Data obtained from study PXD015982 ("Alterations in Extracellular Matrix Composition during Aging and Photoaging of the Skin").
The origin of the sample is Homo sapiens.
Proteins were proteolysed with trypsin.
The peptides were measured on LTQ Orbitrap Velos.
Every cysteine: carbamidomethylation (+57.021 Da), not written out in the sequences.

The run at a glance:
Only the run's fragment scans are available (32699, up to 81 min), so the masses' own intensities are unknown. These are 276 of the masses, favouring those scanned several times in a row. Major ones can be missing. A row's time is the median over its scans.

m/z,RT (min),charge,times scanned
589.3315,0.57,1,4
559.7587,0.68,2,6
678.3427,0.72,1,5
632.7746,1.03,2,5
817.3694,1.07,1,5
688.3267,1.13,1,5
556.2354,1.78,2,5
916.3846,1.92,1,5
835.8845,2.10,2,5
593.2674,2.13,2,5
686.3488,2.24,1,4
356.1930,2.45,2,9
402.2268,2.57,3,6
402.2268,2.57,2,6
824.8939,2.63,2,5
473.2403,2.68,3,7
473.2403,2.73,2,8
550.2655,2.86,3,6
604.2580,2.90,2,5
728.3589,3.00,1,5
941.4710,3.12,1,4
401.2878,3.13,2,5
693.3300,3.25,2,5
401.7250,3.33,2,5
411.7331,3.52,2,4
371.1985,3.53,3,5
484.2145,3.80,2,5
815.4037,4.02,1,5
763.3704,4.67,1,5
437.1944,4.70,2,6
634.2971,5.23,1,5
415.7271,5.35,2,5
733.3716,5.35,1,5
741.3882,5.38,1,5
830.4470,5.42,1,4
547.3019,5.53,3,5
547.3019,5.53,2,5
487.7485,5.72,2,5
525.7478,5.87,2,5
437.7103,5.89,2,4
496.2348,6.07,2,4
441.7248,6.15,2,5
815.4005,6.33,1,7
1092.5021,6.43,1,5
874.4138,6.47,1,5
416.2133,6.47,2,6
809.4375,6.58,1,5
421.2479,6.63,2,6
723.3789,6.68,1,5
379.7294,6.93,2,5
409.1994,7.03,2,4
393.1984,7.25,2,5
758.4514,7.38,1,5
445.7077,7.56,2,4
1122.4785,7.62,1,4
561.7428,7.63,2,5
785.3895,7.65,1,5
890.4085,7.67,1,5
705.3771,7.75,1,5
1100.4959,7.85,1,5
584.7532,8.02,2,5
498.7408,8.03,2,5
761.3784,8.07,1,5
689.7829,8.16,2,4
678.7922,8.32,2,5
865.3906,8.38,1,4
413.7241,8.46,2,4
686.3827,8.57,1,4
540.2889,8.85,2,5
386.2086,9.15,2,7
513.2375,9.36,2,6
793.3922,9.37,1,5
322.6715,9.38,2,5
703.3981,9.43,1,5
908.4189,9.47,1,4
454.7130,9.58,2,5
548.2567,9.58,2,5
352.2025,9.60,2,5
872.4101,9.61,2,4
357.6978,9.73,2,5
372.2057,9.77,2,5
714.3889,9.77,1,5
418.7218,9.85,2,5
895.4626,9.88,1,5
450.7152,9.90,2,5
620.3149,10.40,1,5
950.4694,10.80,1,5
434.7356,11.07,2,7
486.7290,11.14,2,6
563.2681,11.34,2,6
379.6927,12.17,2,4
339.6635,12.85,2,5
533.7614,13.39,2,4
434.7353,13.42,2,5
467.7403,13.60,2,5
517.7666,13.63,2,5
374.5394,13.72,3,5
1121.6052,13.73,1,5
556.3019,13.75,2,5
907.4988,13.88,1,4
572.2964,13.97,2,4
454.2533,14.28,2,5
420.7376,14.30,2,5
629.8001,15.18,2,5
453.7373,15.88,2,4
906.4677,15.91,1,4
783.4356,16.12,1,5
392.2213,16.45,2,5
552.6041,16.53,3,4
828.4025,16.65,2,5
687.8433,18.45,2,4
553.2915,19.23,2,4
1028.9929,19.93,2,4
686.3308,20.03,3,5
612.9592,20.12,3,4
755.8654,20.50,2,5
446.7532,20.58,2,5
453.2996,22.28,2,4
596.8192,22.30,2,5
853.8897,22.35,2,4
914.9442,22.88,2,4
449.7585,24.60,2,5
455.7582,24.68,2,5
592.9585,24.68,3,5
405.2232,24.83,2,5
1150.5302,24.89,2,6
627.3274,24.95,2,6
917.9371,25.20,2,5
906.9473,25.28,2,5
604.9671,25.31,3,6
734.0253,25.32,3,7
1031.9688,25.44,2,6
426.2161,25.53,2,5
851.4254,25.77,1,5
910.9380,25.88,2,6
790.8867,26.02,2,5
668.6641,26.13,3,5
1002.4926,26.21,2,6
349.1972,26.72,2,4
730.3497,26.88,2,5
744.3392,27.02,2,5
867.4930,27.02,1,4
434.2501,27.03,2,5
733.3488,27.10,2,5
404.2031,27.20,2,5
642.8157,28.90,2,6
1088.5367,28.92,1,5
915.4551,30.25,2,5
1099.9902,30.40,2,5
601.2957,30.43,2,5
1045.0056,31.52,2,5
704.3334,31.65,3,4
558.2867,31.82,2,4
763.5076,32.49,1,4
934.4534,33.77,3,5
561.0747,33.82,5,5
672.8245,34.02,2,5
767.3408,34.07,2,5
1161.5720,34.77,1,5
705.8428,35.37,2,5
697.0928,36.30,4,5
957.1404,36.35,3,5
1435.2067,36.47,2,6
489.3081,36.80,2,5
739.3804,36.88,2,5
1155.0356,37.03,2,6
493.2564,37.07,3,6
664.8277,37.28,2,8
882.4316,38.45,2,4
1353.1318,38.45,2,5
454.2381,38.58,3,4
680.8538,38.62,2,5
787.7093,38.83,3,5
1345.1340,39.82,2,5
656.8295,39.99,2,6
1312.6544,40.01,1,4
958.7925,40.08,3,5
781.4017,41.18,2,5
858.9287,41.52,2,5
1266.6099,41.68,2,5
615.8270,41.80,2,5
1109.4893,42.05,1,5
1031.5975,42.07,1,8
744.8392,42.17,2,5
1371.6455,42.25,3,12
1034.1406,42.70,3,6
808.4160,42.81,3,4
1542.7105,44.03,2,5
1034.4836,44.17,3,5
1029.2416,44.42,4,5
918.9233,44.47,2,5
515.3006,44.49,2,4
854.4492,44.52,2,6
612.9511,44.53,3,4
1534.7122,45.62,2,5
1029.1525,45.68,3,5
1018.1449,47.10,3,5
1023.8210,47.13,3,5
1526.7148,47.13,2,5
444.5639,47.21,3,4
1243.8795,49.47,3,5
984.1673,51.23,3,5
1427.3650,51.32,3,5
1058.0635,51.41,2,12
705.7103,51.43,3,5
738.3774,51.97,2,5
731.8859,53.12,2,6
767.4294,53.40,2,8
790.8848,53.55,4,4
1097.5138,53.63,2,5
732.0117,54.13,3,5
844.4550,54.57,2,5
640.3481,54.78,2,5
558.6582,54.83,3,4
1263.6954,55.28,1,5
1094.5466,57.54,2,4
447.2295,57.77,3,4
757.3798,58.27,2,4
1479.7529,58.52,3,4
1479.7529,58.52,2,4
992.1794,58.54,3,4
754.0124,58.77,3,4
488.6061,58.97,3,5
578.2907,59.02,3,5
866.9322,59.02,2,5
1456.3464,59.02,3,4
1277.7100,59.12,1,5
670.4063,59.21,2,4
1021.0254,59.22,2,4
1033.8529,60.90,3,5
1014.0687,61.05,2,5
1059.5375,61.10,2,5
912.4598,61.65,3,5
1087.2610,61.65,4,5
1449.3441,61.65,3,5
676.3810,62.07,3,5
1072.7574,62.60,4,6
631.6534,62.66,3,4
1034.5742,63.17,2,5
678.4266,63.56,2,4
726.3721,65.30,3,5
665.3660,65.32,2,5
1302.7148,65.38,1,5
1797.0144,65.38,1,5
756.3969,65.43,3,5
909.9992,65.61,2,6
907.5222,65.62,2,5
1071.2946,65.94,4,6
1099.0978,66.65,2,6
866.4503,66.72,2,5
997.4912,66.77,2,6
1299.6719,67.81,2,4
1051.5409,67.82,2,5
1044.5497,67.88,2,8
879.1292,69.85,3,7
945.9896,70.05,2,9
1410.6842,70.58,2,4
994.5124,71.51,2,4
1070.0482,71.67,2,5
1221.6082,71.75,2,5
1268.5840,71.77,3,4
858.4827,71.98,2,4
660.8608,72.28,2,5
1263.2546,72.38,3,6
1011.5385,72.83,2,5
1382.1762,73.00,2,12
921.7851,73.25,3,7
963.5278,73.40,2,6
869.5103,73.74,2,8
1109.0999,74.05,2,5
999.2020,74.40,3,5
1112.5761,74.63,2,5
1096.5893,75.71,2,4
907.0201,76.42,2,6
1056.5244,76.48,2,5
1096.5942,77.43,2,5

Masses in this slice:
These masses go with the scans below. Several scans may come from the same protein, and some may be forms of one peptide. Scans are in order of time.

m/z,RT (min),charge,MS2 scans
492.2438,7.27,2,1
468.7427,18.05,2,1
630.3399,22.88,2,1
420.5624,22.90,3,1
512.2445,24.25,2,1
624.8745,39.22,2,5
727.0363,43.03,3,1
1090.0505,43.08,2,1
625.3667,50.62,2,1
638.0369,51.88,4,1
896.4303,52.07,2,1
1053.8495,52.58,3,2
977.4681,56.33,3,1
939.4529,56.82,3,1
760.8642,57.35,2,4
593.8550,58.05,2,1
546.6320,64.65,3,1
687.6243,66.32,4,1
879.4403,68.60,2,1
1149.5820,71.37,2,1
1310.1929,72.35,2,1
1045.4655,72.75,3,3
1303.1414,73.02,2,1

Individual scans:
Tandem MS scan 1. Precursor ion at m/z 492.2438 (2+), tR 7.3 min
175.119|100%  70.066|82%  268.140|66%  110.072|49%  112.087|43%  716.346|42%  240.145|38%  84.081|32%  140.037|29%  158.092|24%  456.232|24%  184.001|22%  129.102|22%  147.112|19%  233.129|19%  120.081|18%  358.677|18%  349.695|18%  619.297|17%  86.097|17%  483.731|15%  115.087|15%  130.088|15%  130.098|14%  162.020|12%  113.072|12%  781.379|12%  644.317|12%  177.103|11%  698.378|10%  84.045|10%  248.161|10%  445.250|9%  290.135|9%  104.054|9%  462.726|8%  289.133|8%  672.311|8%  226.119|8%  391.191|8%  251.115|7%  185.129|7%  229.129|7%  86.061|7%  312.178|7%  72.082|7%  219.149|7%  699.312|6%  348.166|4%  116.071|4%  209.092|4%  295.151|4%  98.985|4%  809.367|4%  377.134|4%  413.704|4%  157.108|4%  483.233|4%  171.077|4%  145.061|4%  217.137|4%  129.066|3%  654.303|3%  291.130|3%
Proposed peptide: (-17.03)-QRPYGSHR 99%
Source protein: Desmoplakin (DSP, P15924)
Ions assigned:
70.066 imm(P)
84.045 a1
110.072 imm(H)
112.087 imm(R-NH3)
145.061 int(GS)
157.108 y1-H2O
158.092 y1-NH3
175.119 y1
240.145 a2
251.115 b2-NH3
268.140 b2
295.151 y2-NH3
312.178 y2
348.166 b3-NH3
358.677 y6++
456.232 y4
483.731 precursor-NH3++
619.297 y5
644.317 a6
654.303 b6-H2O
672.311 b6
716.346 y6
809.367 b7

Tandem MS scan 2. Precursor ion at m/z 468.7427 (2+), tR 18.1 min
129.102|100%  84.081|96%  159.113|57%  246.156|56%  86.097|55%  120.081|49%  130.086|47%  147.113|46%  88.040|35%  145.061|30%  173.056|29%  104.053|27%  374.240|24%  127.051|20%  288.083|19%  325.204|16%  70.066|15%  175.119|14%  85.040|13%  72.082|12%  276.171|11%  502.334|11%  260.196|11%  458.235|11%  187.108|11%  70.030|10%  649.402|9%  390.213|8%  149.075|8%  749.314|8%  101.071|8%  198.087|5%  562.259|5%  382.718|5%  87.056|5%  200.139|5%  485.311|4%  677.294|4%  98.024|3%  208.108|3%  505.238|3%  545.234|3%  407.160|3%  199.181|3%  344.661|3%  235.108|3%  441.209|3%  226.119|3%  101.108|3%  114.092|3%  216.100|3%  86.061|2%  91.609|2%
Proposed peptide: DGDFKNLK 99%
Source protein: Decorin (DCN, P07585)
Ions assigned:
84.081 imm(K-NH3)
86.097 imm(L/I)
87.056 imm(N)
88.040 a1
101.108 imm(K)
120.081 imm(F)
129.102 y1-H2O
130.086 y1-NH3
145.061 a2
147.113 y1
173.056 b2
260.196 y2
276.171 int(FK)
288.083 b3
325.204 y5++
374.240 y3
382.718 y6++
390.213 int(FKN)
485.311 y4-NH3
502.334 y4
505.238 int(DFKN)
545.234 b5-H2O
649.402 y5
677.294 b6

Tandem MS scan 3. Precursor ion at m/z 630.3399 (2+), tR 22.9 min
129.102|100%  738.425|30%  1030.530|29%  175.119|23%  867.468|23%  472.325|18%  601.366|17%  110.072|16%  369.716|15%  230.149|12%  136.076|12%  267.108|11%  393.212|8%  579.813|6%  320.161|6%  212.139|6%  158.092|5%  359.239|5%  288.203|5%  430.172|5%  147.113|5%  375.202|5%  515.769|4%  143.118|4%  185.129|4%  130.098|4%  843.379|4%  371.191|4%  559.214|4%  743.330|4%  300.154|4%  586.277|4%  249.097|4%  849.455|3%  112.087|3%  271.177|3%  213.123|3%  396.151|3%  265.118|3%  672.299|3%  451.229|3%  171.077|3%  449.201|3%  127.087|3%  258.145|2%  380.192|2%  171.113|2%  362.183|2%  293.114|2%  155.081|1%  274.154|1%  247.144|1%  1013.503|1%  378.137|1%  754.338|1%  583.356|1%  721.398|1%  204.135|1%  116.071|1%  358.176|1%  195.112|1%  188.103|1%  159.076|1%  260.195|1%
Proposed peptide: TKYEHELALR 99%
Source protein: Keratin, type I cytoskeletal 16 (KRT16, P08779) (or a close relative)
Ions assigned:
110.072 imm(H)
112.087 imm(R-NH3)
136.076 imm(Y)
158.092 y1-NH3
175.119 y1
185.129 int(LA)
212.139 b2-H2O
213.123 b2-NH3
230.149 b2
249.097 int(EH-H2O)
265.118 int(YE-CO)
267.108 int(EH)
271.177 y2-NH3
288.203 y2
293.114 int(YE)
359.239 y3
362.183 int(HEL-H2O)
369.716 y6++
375.202 b3-H2O
380.192 int(HEL)
393.212 b3
396.151 int(EHE)
430.172 int(YEH)
451.229 b7++
472.325 y4
515.769 y8++
559.214 int(YEHE)
579.813 y9++
583.356 y5-H2O
601.366 y5
721.398 y6-NH3
738.425 y6
849.455 y7-H2O
867.468 y7
1013.503 y8-NH3
1030.530 y8

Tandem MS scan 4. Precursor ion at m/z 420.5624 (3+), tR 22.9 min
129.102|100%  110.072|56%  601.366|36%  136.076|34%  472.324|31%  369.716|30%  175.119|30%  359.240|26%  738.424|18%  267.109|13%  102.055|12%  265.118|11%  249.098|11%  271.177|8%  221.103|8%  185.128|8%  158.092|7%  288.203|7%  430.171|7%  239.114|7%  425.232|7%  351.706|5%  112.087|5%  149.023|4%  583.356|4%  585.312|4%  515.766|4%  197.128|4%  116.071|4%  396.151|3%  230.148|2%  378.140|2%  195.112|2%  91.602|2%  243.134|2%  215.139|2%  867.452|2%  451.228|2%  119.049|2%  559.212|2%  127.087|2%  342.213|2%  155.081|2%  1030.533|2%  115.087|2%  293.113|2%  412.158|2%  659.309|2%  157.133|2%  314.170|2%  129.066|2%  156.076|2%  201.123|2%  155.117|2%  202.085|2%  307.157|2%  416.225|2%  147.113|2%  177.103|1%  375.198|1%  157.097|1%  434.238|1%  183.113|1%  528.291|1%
Same neutral mass as scan 3, at another charge and at about the same time. The peaks in common include that scan's y2, y3, y4, y5, y6, y6++, y8 and y8++.
Proposed peptide: TKYEHELALR 99%
Source protein: Keratin, type I cytoskeletal 16 (KRT16, P08779) (or a close relative)
Ions assigned:
102.055 imm(E)
110.072 imm(H)
112.087 imm(R-NH3)
136.076 imm(Y)
157.133 int(LA-CO)
158.092 y1-NH3
175.119 y1
185.128 int(LA)
215.139 int(EL-CO)
230.148 b2
239.114 int(EH-CO)
243.134 int(EL)
249.098 int(EH-H2O)
265.118 int(YE-CO)
267.109 int(EH)
271.177 y2-NH3
288.203 y2
293.113 int(YE)
314.170 int(ELA)
342.213 y3-NH3
359.240 y3
369.716 y6++
375.198 b3-H2O
378.140 int(EHE-H2O)
396.151 int(EHE)
412.158 int(YEH-H2O)
425.232 y7-H2O++
430.171 int(YEH)
434.238 y7++
451.228 b7++
472.324 y4
515.766 y8++
559.212 int(YEHE)
583.356 y5-H2O
601.366 y5
659.309 b5
738.424 y6
1030.533 y8

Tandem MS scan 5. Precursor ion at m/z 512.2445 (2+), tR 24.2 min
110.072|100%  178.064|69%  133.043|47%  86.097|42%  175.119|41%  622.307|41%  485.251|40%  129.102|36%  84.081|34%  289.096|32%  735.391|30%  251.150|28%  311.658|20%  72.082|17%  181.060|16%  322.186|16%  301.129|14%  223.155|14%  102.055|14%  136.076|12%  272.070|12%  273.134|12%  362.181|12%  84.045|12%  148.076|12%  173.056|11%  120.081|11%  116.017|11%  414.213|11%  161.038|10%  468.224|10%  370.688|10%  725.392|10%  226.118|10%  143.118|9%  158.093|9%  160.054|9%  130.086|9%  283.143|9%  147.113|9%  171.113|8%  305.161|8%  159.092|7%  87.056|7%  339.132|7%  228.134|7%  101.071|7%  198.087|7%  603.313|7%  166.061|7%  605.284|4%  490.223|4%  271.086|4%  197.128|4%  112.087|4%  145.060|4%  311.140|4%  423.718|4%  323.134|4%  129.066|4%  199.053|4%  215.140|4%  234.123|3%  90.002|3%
Proposed peptide: CQLHYFR 99%
Source protein: Laminin subunit beta-3 (LAMB3, Q13751)
Ions assigned:
84.045 imm(Q-NH3)
86.097 imm(L/I)
101.071 imm(Q)
110.072 imm(H)
112.087 imm(R-NH3)
120.081 imm(F)
133.043 a1
136.076 imm(Y)
158.093 y1-NH3
175.119 y1
223.155 int(LH-CO)
251.150 int(LH)
271.086 b2-H2O
272.070 b2-NH3
273.134 int(HY-CO)
283.143 int(YF-CO)
289.096 b2
301.129 int(HY)
305.161 y2-NH3
311.140 int(YF)
311.658 y4++
322.186 y2
414.213 int(LHY)
423.718 y6-NH3++
468.224 y3-NH3
485.251 y3
605.284 y4-NH3
622.307 y4
735.391 y5

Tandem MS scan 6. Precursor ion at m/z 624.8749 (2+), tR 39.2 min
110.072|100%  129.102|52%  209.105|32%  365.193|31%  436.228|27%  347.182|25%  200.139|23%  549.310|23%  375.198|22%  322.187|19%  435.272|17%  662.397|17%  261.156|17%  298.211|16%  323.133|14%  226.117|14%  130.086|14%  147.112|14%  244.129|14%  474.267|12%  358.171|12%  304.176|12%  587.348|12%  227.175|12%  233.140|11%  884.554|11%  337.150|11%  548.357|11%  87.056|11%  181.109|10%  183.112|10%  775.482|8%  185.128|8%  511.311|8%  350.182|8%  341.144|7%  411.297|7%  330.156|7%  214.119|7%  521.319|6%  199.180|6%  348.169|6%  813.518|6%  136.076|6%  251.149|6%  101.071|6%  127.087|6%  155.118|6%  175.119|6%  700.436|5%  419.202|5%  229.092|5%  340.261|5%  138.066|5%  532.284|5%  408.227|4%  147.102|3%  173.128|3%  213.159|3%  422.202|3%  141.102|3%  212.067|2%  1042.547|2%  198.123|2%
Proposed peptide: NLHALILVNNK 99%
Source protein: Decorin (DCN, P07585)
Ions assigned:
87.056 a1
110.072 imm(H)
129.102 y1-H2O
130.086 y1-NH3
147.112 y1
181.109 int(HA-CO)
185.128 int(AL)
199.180 int(LI-CO)
200.139 a2
209.105 int(HA)
213.159 int(LV)
214.119 int(VN)
227.175 int(LI)
229.092 int(NN)
244.129 y2-NH3
251.149 int(LH)
261.156 y2
298.211 int(ALI)
322.187 int(LHA)
340.261 int(LIL)
347.182 b3-H2O
348.169 b3-NH3
358.171 y3-NH3
365.193 b3
375.198 y3
411.297 int(ALIL)
419.202 b4-NH3
435.272 int(LHAL)
436.228 b4
474.267 y4
511.311 y9++
521.319 a5
532.284 b5-NH3
549.310 b5
587.348 y5
662.397 b6
700.436 y6
775.482 b7
813.518 y7
884.554 y8

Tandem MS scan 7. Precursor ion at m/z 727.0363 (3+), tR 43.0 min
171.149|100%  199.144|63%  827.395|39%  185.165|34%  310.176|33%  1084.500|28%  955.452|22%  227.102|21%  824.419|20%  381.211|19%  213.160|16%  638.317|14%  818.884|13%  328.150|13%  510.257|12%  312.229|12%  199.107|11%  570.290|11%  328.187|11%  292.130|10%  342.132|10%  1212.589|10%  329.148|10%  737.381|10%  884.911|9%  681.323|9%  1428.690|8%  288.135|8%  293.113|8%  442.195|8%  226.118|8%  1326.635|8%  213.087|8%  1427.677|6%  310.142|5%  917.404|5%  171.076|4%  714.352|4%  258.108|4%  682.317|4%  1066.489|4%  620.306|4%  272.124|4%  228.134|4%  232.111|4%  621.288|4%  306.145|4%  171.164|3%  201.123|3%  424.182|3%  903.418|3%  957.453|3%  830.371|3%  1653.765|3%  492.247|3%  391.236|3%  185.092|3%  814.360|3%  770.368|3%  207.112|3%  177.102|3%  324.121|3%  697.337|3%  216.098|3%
Proposed peptide: VVIVDPETNKEMSVQEAYK 99%
Source protein: Desmoplakin (DSP, P15924)
Ions assigned:
171.149 a2
185.092 int(DP-CO)
185.165 int(VI-CO)
199.107 int(PE-CO)
199.144 b2
213.087 int(DP)
213.160 int(VI)
216.098 int(TN)
227.102 int(PE)
228.134 int(VQ)
258.108 int(QE)
310.142 int(PET-H2O)
310.176 y2
312.229 b3
324.121 int(DPE-H2O)
328.150 int(PET)
328.187 int(IVD)
329.148 int(QEA)
342.132 int(DPE)
381.211 y3
442.195 int(PETN)
492.247 y4-H2O
510.257 y4
570.290 int(PETNK)
620.306 y5-H2O
621.288 y5-NH3
638.317 y5
714.352 y12++
737.381 y6
770.368 y13-NH3++
818.884 y14-NH3++
824.419 y7
827.395 y14++
884.911 y15++
955.452 y8
1066.489 y9-H2O
1084.500 y9
1212.589 y10
1326.635 y11
1427.677 y12
1428.690 y12 M+1
1653.765 y14

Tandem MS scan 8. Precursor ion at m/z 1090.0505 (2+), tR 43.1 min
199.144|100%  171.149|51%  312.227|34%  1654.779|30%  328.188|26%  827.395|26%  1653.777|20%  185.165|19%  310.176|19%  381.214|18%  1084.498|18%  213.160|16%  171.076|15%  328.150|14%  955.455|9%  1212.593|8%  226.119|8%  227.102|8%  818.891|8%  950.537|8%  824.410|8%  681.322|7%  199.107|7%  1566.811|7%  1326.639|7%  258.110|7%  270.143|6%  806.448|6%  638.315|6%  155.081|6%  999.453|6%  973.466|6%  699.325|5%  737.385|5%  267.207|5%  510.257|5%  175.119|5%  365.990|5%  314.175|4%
The same neutral mass as scan 7, in a different charge state and at about the same time. Shared peaks include scan 7's y6, y7, y8, y9, y10, y11, y14 and y14++.
Proposed peptide: VVIVDPETNKEMSVQEAYK 99%
Source protein: Desmoplakin (DSP, P15924)
Ions assigned:
171.149 a2
185.165 int(VI-CO)
199.107 int(PE-CO)
199.144 b2
213.160 int(VI)
227.102 int(PE)
258.110 int(QE)
310.176 y2
312.227 b3
328.150 int(PET)
328.188 int(IVD)
381.214 y3
510.257 y4
638.315 y5
737.385 y6
824.410 y7
827.395 y14++
955.455 y8
1084.498 y9
1212.593 y10
1326.639 y11
1653.777 y14
1654.779 y14 M+1

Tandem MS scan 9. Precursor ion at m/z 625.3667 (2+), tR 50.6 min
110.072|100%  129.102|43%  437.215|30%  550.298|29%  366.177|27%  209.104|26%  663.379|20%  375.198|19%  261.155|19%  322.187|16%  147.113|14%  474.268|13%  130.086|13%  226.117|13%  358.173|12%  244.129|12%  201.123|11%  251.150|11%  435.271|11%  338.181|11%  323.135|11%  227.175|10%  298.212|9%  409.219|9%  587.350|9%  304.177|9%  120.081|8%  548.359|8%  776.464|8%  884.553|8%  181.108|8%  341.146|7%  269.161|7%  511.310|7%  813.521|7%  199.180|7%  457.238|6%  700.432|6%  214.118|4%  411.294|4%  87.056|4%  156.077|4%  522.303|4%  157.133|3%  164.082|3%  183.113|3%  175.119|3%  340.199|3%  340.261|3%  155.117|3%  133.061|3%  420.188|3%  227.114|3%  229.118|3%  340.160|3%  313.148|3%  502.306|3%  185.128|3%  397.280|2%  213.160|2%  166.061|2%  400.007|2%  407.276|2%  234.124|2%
Compared with scan 6, this peptide measures about 0.98 Da heavier. Recurring here: scan 6's y2, y3, y4, y5, y6, y7, y8 and y9++. Moved by the same mass: that scan's b3 to 366.177, b4 to 437.215, b5 to 550.298, b6 to 663.379, b7 to 776.464.
Proposed peptide: N(+0.98)LHALILVNNK 98%
Source protein: Decorin (DCN, P07585)
Ions assigned:
87.056 imm(N)
110.072 imm(H)
129.102 y1-H2O
130.086 y1-NH3
147.113 y1
157.133 int(AL-CO)
181.108 int(HA-CO)
185.128 int(AL)
199.180 int(LI-CO)
201.123 a2
209.104 int(HA)
213.160 int(LV)
214.118 int(VN)
227.175 int(LI)
229.118 b2
244.129 y2-NH3
251.150 int(LH)
261.155 y2
298.212 int(ALI)
322.187 int(LHA)
338.181 a3
340.261 int(LIL)
358.173 y3-NH3
366.177 b3
375.198 y3
409.219 a4
411.294 int(ALIL)
420.188 b4-NH3
435.271 int(LHAL)
437.215 b4
457.238 y4-NH3
474.268 y4
511.310 y9++
522.303 a5
550.298 b5
587.350 y5
663.379 b6
700.432 y6
776.464 b7
813.521 y7
884.553 y8

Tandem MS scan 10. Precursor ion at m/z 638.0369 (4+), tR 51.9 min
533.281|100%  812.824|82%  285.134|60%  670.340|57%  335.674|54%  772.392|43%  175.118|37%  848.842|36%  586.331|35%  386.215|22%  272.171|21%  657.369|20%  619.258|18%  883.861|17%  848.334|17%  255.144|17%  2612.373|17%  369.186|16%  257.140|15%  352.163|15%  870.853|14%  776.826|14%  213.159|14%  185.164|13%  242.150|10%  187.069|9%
Proposed peptide: FHVNLLCGEEQGSDAALHFNPR and a calcium ion in place of two protons (+37.947 Da), position not fixed by the fragments 40%
Source protein: Galectin-7 (LGALS7, P47929), if the peptide is right
Ions assigned:
175.118 y1
255.144 y2-NH3
257.140 a2
272.171 y2
285.134 b2
335.674 y5++
369.186 y3-NH3
386.215 y3
533.281 y4
619.258 b10++
670.340 y5
812.824 b14++
848.334 b15++
883.861 b16++

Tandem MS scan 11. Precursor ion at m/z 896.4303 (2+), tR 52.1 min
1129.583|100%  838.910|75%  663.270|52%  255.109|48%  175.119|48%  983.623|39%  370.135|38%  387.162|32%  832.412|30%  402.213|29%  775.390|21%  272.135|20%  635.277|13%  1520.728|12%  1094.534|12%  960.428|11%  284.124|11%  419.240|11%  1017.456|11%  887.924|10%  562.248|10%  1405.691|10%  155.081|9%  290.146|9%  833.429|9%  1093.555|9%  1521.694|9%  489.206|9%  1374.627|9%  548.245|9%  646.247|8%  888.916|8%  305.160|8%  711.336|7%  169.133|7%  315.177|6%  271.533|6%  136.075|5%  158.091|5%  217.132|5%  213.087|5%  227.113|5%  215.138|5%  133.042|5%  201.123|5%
Proposed peptide: DRDFEPSLGPVCPFR 99%
Source protein: Decorin (DCN, P07585)
Ions assigned:
133.042 imm(C(cam))
155.081 int(GP)
158.091 y1-NH3
175.119 y1
201.123 int(SL)
255.109 b2-NH3
272.135 b2
305.160 y2-NH3
370.135 b3-NH3
387.162 b3
402.213 y3-NH3
419.240 y3
548.245 int(RDFE)
562.248 y4-NH3
635.277 a5
646.247 b5-NH3
663.270 b5
775.390 y6
832.412 y7
838.910 y14++
887.924 precursor-NH3++
960.428 b8
1017.456 b9
1129.583 y10
1405.691 y12
1520.728 y13

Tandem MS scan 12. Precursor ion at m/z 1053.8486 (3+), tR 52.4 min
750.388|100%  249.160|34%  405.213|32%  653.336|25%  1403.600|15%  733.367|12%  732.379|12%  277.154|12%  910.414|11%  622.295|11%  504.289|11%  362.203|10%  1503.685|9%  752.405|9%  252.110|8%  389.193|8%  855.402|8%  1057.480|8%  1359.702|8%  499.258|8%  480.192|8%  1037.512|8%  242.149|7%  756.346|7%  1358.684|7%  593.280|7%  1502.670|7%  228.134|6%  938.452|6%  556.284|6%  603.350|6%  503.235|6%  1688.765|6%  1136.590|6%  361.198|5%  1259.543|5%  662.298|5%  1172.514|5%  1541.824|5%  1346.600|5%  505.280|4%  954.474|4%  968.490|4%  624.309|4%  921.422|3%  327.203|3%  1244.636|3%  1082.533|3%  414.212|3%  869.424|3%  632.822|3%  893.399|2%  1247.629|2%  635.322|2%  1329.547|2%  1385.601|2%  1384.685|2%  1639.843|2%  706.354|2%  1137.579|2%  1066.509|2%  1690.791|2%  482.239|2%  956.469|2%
Proposed peptide: YIQVVYLHNNNISVVGSSDFCPPGHNTK 99%
Source protein: Decorin (DCN, P07585)
Ions assigned:
228.134 int(QV)
242.149 int(IQ)
249.160 a2
252.110 int(HN)
277.154 b2
327.203 int(QVV)
362.203 y3
389.193 int(PPGH)
405.213 b3
414.212 int(YLH)
480.192 int(HNNN)
482.239 y4-NH3
499.258 y4
503.235 int(PPGHN)
556.284 y5
603.350 b5
635.322 y6-H2O
653.336 y6
732.379 y7-H2O
733.367 y7-NH3
750.388 y7
893.399 y8-NH3
910.414 y8
1057.480 y9
1172.514 y10
1244.636 b10
1259.543 y11
1329.547 y12-NH3
1358.684 b11
1385.601 y13-H2O
1403.600 y13
1502.670 y14
1503.685 y14 M+1
1639.843 b14-H2O
1688.765 y16

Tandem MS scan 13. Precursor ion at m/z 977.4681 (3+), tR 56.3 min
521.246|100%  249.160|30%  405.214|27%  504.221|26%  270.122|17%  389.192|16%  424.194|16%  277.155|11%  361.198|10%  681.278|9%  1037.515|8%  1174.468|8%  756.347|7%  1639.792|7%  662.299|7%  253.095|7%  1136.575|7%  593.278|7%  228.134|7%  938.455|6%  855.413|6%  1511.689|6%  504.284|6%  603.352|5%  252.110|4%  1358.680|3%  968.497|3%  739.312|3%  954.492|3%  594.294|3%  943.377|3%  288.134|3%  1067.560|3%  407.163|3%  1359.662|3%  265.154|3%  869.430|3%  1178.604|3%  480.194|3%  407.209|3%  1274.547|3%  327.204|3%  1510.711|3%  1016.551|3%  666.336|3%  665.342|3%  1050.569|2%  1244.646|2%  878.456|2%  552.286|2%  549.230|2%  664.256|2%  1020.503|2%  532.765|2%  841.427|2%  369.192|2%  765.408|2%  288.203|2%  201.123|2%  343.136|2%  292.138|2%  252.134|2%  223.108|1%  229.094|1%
Compared with scan 12, this peptide measures about 229.14 Da lighter. Recurring here: that scan's b2, b3, b5, b10 and b11. Moved by the same mass: that scan's y4 to 270.122 (y2 here), y6 to 424.194 (y4 here), y7 to 521.246 (y5 here), y8 to 681.278 (y6 here), y10 to 943.377 (y8 here).
Proposed peptide: YIQVVYLHNNNISVVGSSDFCPPGHN 99%
Source protein: Decorin (DCN, P07585)
Ions assigned:
201.123 int(IS)
228.134 int(QV)
229.094 int(NN)
249.160 a2
252.110 y2-H2O
252.134 int(PPG)
253.095 y2-NH3
270.122 y2
277.155 b2
292.138 int(PGH)
327.204 int(QVV)
343.136 int(NNN)
389.192 int(PPGH)
405.214 b3
407.163 y4-NH3
424.194 y4
480.194 int(HNNN)
504.221 y5-NH3
504.284 b4
521.246 y5
603.352 b5
664.256 y6-NH3
681.278 y6
943.377 y8
1016.551 b8
1174.468 y11
1244.646 b10
1358.680 b11

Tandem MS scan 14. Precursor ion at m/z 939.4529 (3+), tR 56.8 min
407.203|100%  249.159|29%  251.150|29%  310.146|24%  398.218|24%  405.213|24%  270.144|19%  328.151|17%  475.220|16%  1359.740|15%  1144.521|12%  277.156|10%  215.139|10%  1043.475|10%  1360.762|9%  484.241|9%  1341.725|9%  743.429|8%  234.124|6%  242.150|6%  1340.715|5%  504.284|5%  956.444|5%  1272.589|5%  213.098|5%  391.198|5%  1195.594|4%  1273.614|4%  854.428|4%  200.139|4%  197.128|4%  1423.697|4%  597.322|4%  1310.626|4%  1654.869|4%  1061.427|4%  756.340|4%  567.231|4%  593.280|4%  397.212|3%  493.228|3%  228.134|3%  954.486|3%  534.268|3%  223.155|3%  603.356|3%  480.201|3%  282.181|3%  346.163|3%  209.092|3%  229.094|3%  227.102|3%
Against scan 13, the neutral mass is about 114.05 Da lighter. Shared peaks include that scan's b2, b3, b4 and b5. Moved by the same mass: that scan's y4 to 310.146 (y3 here), y5 to 407.203 (y4 here), y6 to 567.231 (y5 here).
Proposed peptide: YIQVVYLHNNNISVVGSSDFCPPGH 90%
Source protein: Decorin (DCN, P07585)
Ions assigned:
200.139 int(QV-CO)
213.098 y2
223.155 int(LH-CO)
228.134 int(QV)
229.094 int(NN)
242.150 int(IQ)
249.159 a2
251.150 int(LH)
277.156 b2
310.146 y3
405.213 b3
407.203 y4
504.284 b4
567.231 y5
603.356 b5

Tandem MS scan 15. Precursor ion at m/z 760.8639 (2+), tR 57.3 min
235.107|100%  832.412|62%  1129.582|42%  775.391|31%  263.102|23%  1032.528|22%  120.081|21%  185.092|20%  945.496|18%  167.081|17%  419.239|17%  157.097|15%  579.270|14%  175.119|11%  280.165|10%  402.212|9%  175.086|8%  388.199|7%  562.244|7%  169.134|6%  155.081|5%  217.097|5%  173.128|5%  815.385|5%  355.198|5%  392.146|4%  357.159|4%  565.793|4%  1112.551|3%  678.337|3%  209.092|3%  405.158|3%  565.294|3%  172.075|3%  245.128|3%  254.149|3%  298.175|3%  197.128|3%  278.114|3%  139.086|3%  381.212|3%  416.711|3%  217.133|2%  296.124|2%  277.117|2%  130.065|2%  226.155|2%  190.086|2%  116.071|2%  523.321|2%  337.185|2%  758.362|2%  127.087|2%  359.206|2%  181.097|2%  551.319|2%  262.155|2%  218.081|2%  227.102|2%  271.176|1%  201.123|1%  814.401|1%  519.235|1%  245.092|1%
Compared with scan 11, this peptide measures about 271.13 Da lighter. Shared peaks include that scan's y1, y3, y6, y7 and y10. Moved by the same mass: scan 11's b5 to 392.146 (b3 here).
Proposed peptide: DFEPSLGPVCPFR 99%
Source protein: Decorin (DCN, P07585)
Ions assigned:
120.081 imm(F)
127.087 int(GP-CO)
155.081 int(GP)
157.097 int(PS-CO)
167.081 int(PS-H2O)
169.134 int(PV-CO)
173.128 int(SL-CO)
175.119 y1
185.092 int(PS)
197.128 int(PV)
201.123 int(SL)
209.092 int(EP-H2O)
217.133 int(PF-CO)
227.102 int(EP)
235.107 a2
245.092 b2-H2O
245.128 int(PF)
254.149 int(GPV)
263.102 b2
277.117 int(FE)
280.165 int(PSL-H2O)
298.175 int(PSL)
355.198 int(PSLG)
357.159 int(PVC)
388.199 y6++
392.146 b3
402.212 y3-NH3
405.158 int(CPF)
416.711 y7++
419.239 y3
551.319 int(PSLGPV)
562.244 y4-NH3
565.294 y10++
565.793 y10++ M+1
579.270 y4
678.337 y5
758.362 y6-NH3
775.391 y6
815.385 y7-NH3
832.412 y7
945.496 y8
1032.528 y9
1112.551 y10-NH3
1129.582 y10

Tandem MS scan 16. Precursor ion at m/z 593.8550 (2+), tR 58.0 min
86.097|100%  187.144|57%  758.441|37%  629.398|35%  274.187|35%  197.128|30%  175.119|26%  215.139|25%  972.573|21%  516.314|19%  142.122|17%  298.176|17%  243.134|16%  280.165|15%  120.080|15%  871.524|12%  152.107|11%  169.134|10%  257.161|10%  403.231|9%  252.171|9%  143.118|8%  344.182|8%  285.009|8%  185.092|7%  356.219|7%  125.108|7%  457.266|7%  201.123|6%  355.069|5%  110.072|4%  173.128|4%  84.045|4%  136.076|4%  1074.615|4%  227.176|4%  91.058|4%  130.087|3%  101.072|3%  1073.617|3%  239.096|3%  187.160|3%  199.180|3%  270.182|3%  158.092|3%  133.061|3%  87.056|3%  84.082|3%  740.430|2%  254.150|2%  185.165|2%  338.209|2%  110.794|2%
Proposed peptide: LTTLELLEVR 99%
Source protein: Spectrin beta chain, non-erythrocytic 1 (SPTBN1, Q01082)
Ions assigned:
84.045 imm(E-H2O)
86.097 imm(L/I)
158.092 y1-NH3
175.119 y1
187.144 a2
197.128 b2-H2O
199.180 int(LL-CO)
215.139 b2
227.176 int(LL)
243.134 int(LE)
257.161 y2-NH3
274.187 y2
298.176 b3-H2O
338.209 int(LEL-H2O)
344.182 int(TLE)
356.219 int(LEL)
403.231 y3
457.266 int(TLEL)
516.314 y4
629.398 y5
740.430 y6-H2O
758.441 y6
871.524 y7
972.573 y8
1073.617 y9
1074.615 y9 M+1

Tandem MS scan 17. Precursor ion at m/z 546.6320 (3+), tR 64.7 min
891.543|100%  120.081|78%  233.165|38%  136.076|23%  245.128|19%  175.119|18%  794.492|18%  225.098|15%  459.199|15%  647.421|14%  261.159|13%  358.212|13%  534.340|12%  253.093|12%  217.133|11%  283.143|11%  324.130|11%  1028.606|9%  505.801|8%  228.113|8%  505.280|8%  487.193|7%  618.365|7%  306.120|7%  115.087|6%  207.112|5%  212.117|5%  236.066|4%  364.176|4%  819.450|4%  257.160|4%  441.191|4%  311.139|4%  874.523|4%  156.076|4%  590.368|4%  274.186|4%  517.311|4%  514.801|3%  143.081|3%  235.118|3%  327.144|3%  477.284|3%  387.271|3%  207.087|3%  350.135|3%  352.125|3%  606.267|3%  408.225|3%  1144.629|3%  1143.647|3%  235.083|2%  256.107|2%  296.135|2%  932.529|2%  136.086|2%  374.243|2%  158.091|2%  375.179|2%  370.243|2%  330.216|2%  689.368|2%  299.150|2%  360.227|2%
Proposed peptide: LFYADHPFIFLVR 99%
Source protein: Serpin H1 (SERPINH1, P50454)
Ions assigned:
120.081 imm(F)
136.076 imm(Y)
158.091 y1-NH3
175.119 y1
217.133 int(PF-CO)
225.098 int(DH-CO)
233.165 a2
235.118 int(HP)
245.128 int(PF)
253.093 int(DH)
257.160 y2-NH3
261.159 b2
274.186 y2
283.143 int(FY-CO)
311.139 int(FY)
324.130 int(ADH)
350.135 int(YAD)
358.212 int(PFI)
360.227 int(FLV)
370.243 y3-NH3
374.243 int(IFL)
387.271 y3
408.225 int(FIF)
487.193 int(YADH)
505.280 int(PFIF)
514.801 y8++
517.311 y4-NH3
534.340 y4
618.365 int(PFIFL)
647.421 y5
689.368 y11++
794.492 y6
874.523 y7-NH3
891.543 y7
1028.606 y8

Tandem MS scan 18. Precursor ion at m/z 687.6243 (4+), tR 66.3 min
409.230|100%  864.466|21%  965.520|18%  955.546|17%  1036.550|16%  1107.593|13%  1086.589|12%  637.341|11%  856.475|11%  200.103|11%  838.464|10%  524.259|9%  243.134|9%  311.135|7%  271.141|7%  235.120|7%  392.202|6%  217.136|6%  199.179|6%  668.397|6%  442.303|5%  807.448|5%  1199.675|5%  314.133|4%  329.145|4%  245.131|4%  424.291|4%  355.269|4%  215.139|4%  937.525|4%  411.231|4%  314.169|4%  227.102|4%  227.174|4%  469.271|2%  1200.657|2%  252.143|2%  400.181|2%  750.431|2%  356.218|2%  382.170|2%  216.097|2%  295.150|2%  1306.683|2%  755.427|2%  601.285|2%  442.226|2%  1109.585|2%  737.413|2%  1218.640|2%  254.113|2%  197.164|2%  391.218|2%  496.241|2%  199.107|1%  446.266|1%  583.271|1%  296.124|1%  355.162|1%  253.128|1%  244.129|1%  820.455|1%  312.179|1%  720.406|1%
Proposed peptide: KLISPESTVMLLEAQAATGGIIDPHR 99%
Source protein: Desmoplakin (DSP, P15924)
Ions assigned:
199.107 int(PE-CO)
199.179 int(LI-CO)
200.103 int(AQ)
215.139 int(LE-CO)
216.097 int(TGG)
217.136 int(ML-CO)
227.102 int(PE)
227.174 int(LI)
235.120 int(PH)
243.134 int(LE)
244.129 int(AAT)
245.131 int(ML)
271.141 int(AQA)
295.150 y2-NH3
296.124 int(SPE-H2O)
311.135 int(EAQ-H2O)
312.179 y2
314.133 int(SPE)
314.169 int(LEA)
329.145 int(EAQ)
355.269 b3
356.218 int(LLE)
391.218 y3-H2O
392.202 y3-NH3
400.181 int(EAQA)
409.230 y3
424.291 b4-H2O
442.303 b4
469.271 b9-H2O++
524.259 y4
637.341 y5
668.397 b6
737.413 b7-H2O
750.431 y6
755.427 b7
807.448 y7
838.464 b8-H2O
856.475 b8
864.466 y8
937.525 b9-H2O
955.546 b9
965.520 y9
1036.550 y10
1086.589 b10
1107.593 y11
1199.675 b11
1218.640 b24++
1306.683 y13

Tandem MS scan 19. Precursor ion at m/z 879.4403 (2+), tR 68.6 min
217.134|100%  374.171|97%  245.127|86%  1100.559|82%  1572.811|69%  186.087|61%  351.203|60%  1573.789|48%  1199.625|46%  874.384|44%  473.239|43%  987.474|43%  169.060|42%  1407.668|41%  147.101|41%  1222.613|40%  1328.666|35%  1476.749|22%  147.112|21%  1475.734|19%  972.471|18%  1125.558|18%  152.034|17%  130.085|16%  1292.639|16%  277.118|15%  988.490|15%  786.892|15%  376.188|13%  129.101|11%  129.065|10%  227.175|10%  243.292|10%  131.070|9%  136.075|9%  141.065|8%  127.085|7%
Proposed peptide: GQPFEVLIIASDDGFK with a sodium ion in place of a proton (+21.982 Da) (unlocalised) 90%
Source protein: Galectin-7 (LGALS7, P47929)
Ions assigned:
129.101 y1-H2O
130.085 y1-NH3
147.112 y1
169.060 b2-NH3
186.087 b2
217.134 int(PF-CO)
227.175 int(LI)
245.127 int(PF)
277.118 int(FE)
351.203 y3
374.171 int(PFE)
376.188 int(FEV)
473.239 int(PFEV)
786.892 y14++
874.384 y8
987.474 y9
1100.559 y10
1199.625 y11
1292.639 b12
1328.666 y12
1407.668 b13
1475.734 y13
1476.749 y13 M+1
1572.811 y14

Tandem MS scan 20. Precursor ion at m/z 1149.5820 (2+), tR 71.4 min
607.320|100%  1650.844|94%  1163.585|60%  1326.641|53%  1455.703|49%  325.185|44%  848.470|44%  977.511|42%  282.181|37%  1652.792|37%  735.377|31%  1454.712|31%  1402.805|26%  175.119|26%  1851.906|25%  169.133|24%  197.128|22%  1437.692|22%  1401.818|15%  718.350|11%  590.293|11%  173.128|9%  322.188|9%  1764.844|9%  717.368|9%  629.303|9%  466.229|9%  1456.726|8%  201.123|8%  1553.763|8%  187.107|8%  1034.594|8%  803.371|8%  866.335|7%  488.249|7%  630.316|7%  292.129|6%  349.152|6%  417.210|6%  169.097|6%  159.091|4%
Proposed peptide: VSLFSNPVQYWEIQPSTFR 99%
Source protein: Decorin (DCN, P07585)
Ions assigned:
159.091 imm(W)
169.097 b2-H2O
169.133 int(PV-CO)
173.128 int(SL-CO)
175.119 y1
187.107 b2
197.128 int(PV)
201.123 int(SL)
282.181 b3-H2O
292.129 int(QY)
322.188 y2
325.185 int(PVQ)
349.152 int(FSN)
488.249 int(PVQY)
590.293 y5-NH3
607.320 y5
630.316 b6-H2O
717.368 y6-H2O
718.350 y6-NH3
735.377 y6
803.371 int(PVQYWE)
848.470 y7
977.511 y8
1163.585 y9
1326.641 y10
1437.692 y11-NH3
1454.712 y11
1455.703 y11 M+1
1553.763 y12
1650.844 y13
1764.844 y14
1851.906 y15

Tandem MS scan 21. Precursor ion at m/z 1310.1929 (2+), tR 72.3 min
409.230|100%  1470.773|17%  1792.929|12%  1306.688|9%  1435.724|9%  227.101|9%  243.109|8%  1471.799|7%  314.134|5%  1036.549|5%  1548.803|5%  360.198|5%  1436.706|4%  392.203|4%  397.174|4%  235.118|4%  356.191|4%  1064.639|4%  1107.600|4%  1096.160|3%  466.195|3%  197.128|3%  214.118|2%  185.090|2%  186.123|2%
Against scan 18, this peptide measures about 128.10 Da lighter. Recurring here: scan 18's y3, y10, y11 and y13.
Proposed peptide: LISPESTVMLLEAQAATGGIIDPHR 90%
Source protein: Desmoplakin (DSP, P15924)
Ions assigned:
185.090 int(SP)
227.101 int(PE)
235.118 int(PH)
314.134 int(SPE)
392.203 y3-NH3
409.230 y3
1036.549 y10
1107.600 y11
1306.688 y13
1435.724 y14
1548.803 y15
1792.929 y17

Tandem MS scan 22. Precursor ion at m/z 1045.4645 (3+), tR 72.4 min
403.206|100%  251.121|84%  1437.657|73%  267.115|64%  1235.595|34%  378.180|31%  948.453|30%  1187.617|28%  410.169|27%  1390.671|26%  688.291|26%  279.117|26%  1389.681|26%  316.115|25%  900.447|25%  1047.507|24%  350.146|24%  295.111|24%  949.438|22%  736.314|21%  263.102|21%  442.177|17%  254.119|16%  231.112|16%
Proposed peptide: M(+15.99)FFDAELSQM(+15.99)QTHVSDTSVVLSMDNNR 90%
Source protein: Keratin, type II cytoskeletal 5 (KRT5, P13647) (or a close relative)
Ions assigned:
231.112 b2-CH4SO
263.102 int(FD)
267.115 a2
295.111 b2
316.115 int(DAE)
378.180 b3-CH4SO
403.206 y3
410.169 int(FFD)
442.177 b3
736.314 y6
948.453 y8
1047.507 y9
1235.595 y11
1437.657 y13

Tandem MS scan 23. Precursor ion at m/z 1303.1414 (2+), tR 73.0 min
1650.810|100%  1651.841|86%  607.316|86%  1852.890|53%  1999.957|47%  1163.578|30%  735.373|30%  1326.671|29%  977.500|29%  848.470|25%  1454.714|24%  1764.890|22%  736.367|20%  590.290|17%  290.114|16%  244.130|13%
Relative to scan 20, the neutral mass is about 307.12 Da heavier. Shared peaks include that scan's y6, y7, y8, y9, y11 and y13.
Proposed peptide: YSGVSLFSNPVQYWEIQPSTFR 90%
Source protein: Decorin (DCN, P07585)
Ions assigned:
244.130 int(SGV)
290.114 b3-H2O
590.290 y5-NH3
607.316 b6
735.373 y6
736.367 b7-H2O
848.470 y7
977.500 y8
1163.578 y9
1326.671 y10
1454.714 y11
1650.810 y13
1764.890 y14
1852.890 b16-H2O

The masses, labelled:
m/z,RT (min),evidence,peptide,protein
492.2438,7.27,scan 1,(-17.03)-QRPYGSHR,DSP
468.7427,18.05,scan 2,DGDFKNLK,DCN
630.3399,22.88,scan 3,TKYEHELALR,KRT16 (or a close relative)
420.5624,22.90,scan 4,TKYEHELALR,KRT16 (or a close relative)
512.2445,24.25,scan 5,CQLHYFR,LAMB3
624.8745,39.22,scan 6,NLHALILVNNK,DCN
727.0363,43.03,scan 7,VVIVDPETNKEMSVQEAYK,DSP
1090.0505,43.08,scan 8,VVIVDPETNKEMSVQEAYK,DSP
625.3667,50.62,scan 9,N(+0.98)LHALILVNNK,DCN
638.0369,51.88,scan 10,FHVNLLCGEEQGSDAALHFNPR with a calcium ion in place of two protons (+37.947 Da); the site is not settled (only a guess),"LGALS7, if the peptide is right"
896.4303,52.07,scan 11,DRDFEPSLGPVCPFR,DCN
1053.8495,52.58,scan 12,YIQVVYLHNNNISVVGSSDFCPPGHNTK,DCN
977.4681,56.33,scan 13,YIQVVYLHNNNISVVGSSDFCPPGHN,DCN
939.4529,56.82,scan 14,YIQVVYLHNNNISVVGSSDFCPPGH,DCN
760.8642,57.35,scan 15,DFEPSLGPVCPFR,DCN
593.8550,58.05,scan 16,LTTLELLEVR,SPTBN1
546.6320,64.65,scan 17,LFYADHPFIFLVR,SERPINH1
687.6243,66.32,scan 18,KLISPESTVMLLEAQAATGGIIDPHR,DSP
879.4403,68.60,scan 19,GQPFEVLIIASDDGFK with a sodium ion in place of a proton (+21.982 Da); the site is not settled,LGALS7
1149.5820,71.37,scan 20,VSLFSNPVQYWEIQPSTFR,DCN
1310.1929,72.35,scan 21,LISPESTVMLLEAQAATGGIIDPHR,DSP
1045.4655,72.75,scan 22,M(+15.99)FFDAELSQM(+15.99)QTHVSDTSVVLSMDNNR,KRT5 (or a close relative)
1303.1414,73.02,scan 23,YSGVSLFSNPVQYWEIQPSTFR,DCN

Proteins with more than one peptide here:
- Scans 1, 7, 8, 18 and 21: 4 peptides of Desmoplakin (DSP, P15924). These scans cover residues 1944-1951, 2038-2063 and 2466-2484 of its 2871 residues.
- Scans 2, 6, 9, 11, 12, 13, 14, 15, 20 and 23: 9 peptides of Decorin (DCN, P07585). These scans cover residues 43-57, 98-116, 293-320 and 324-345 of its 359 residues.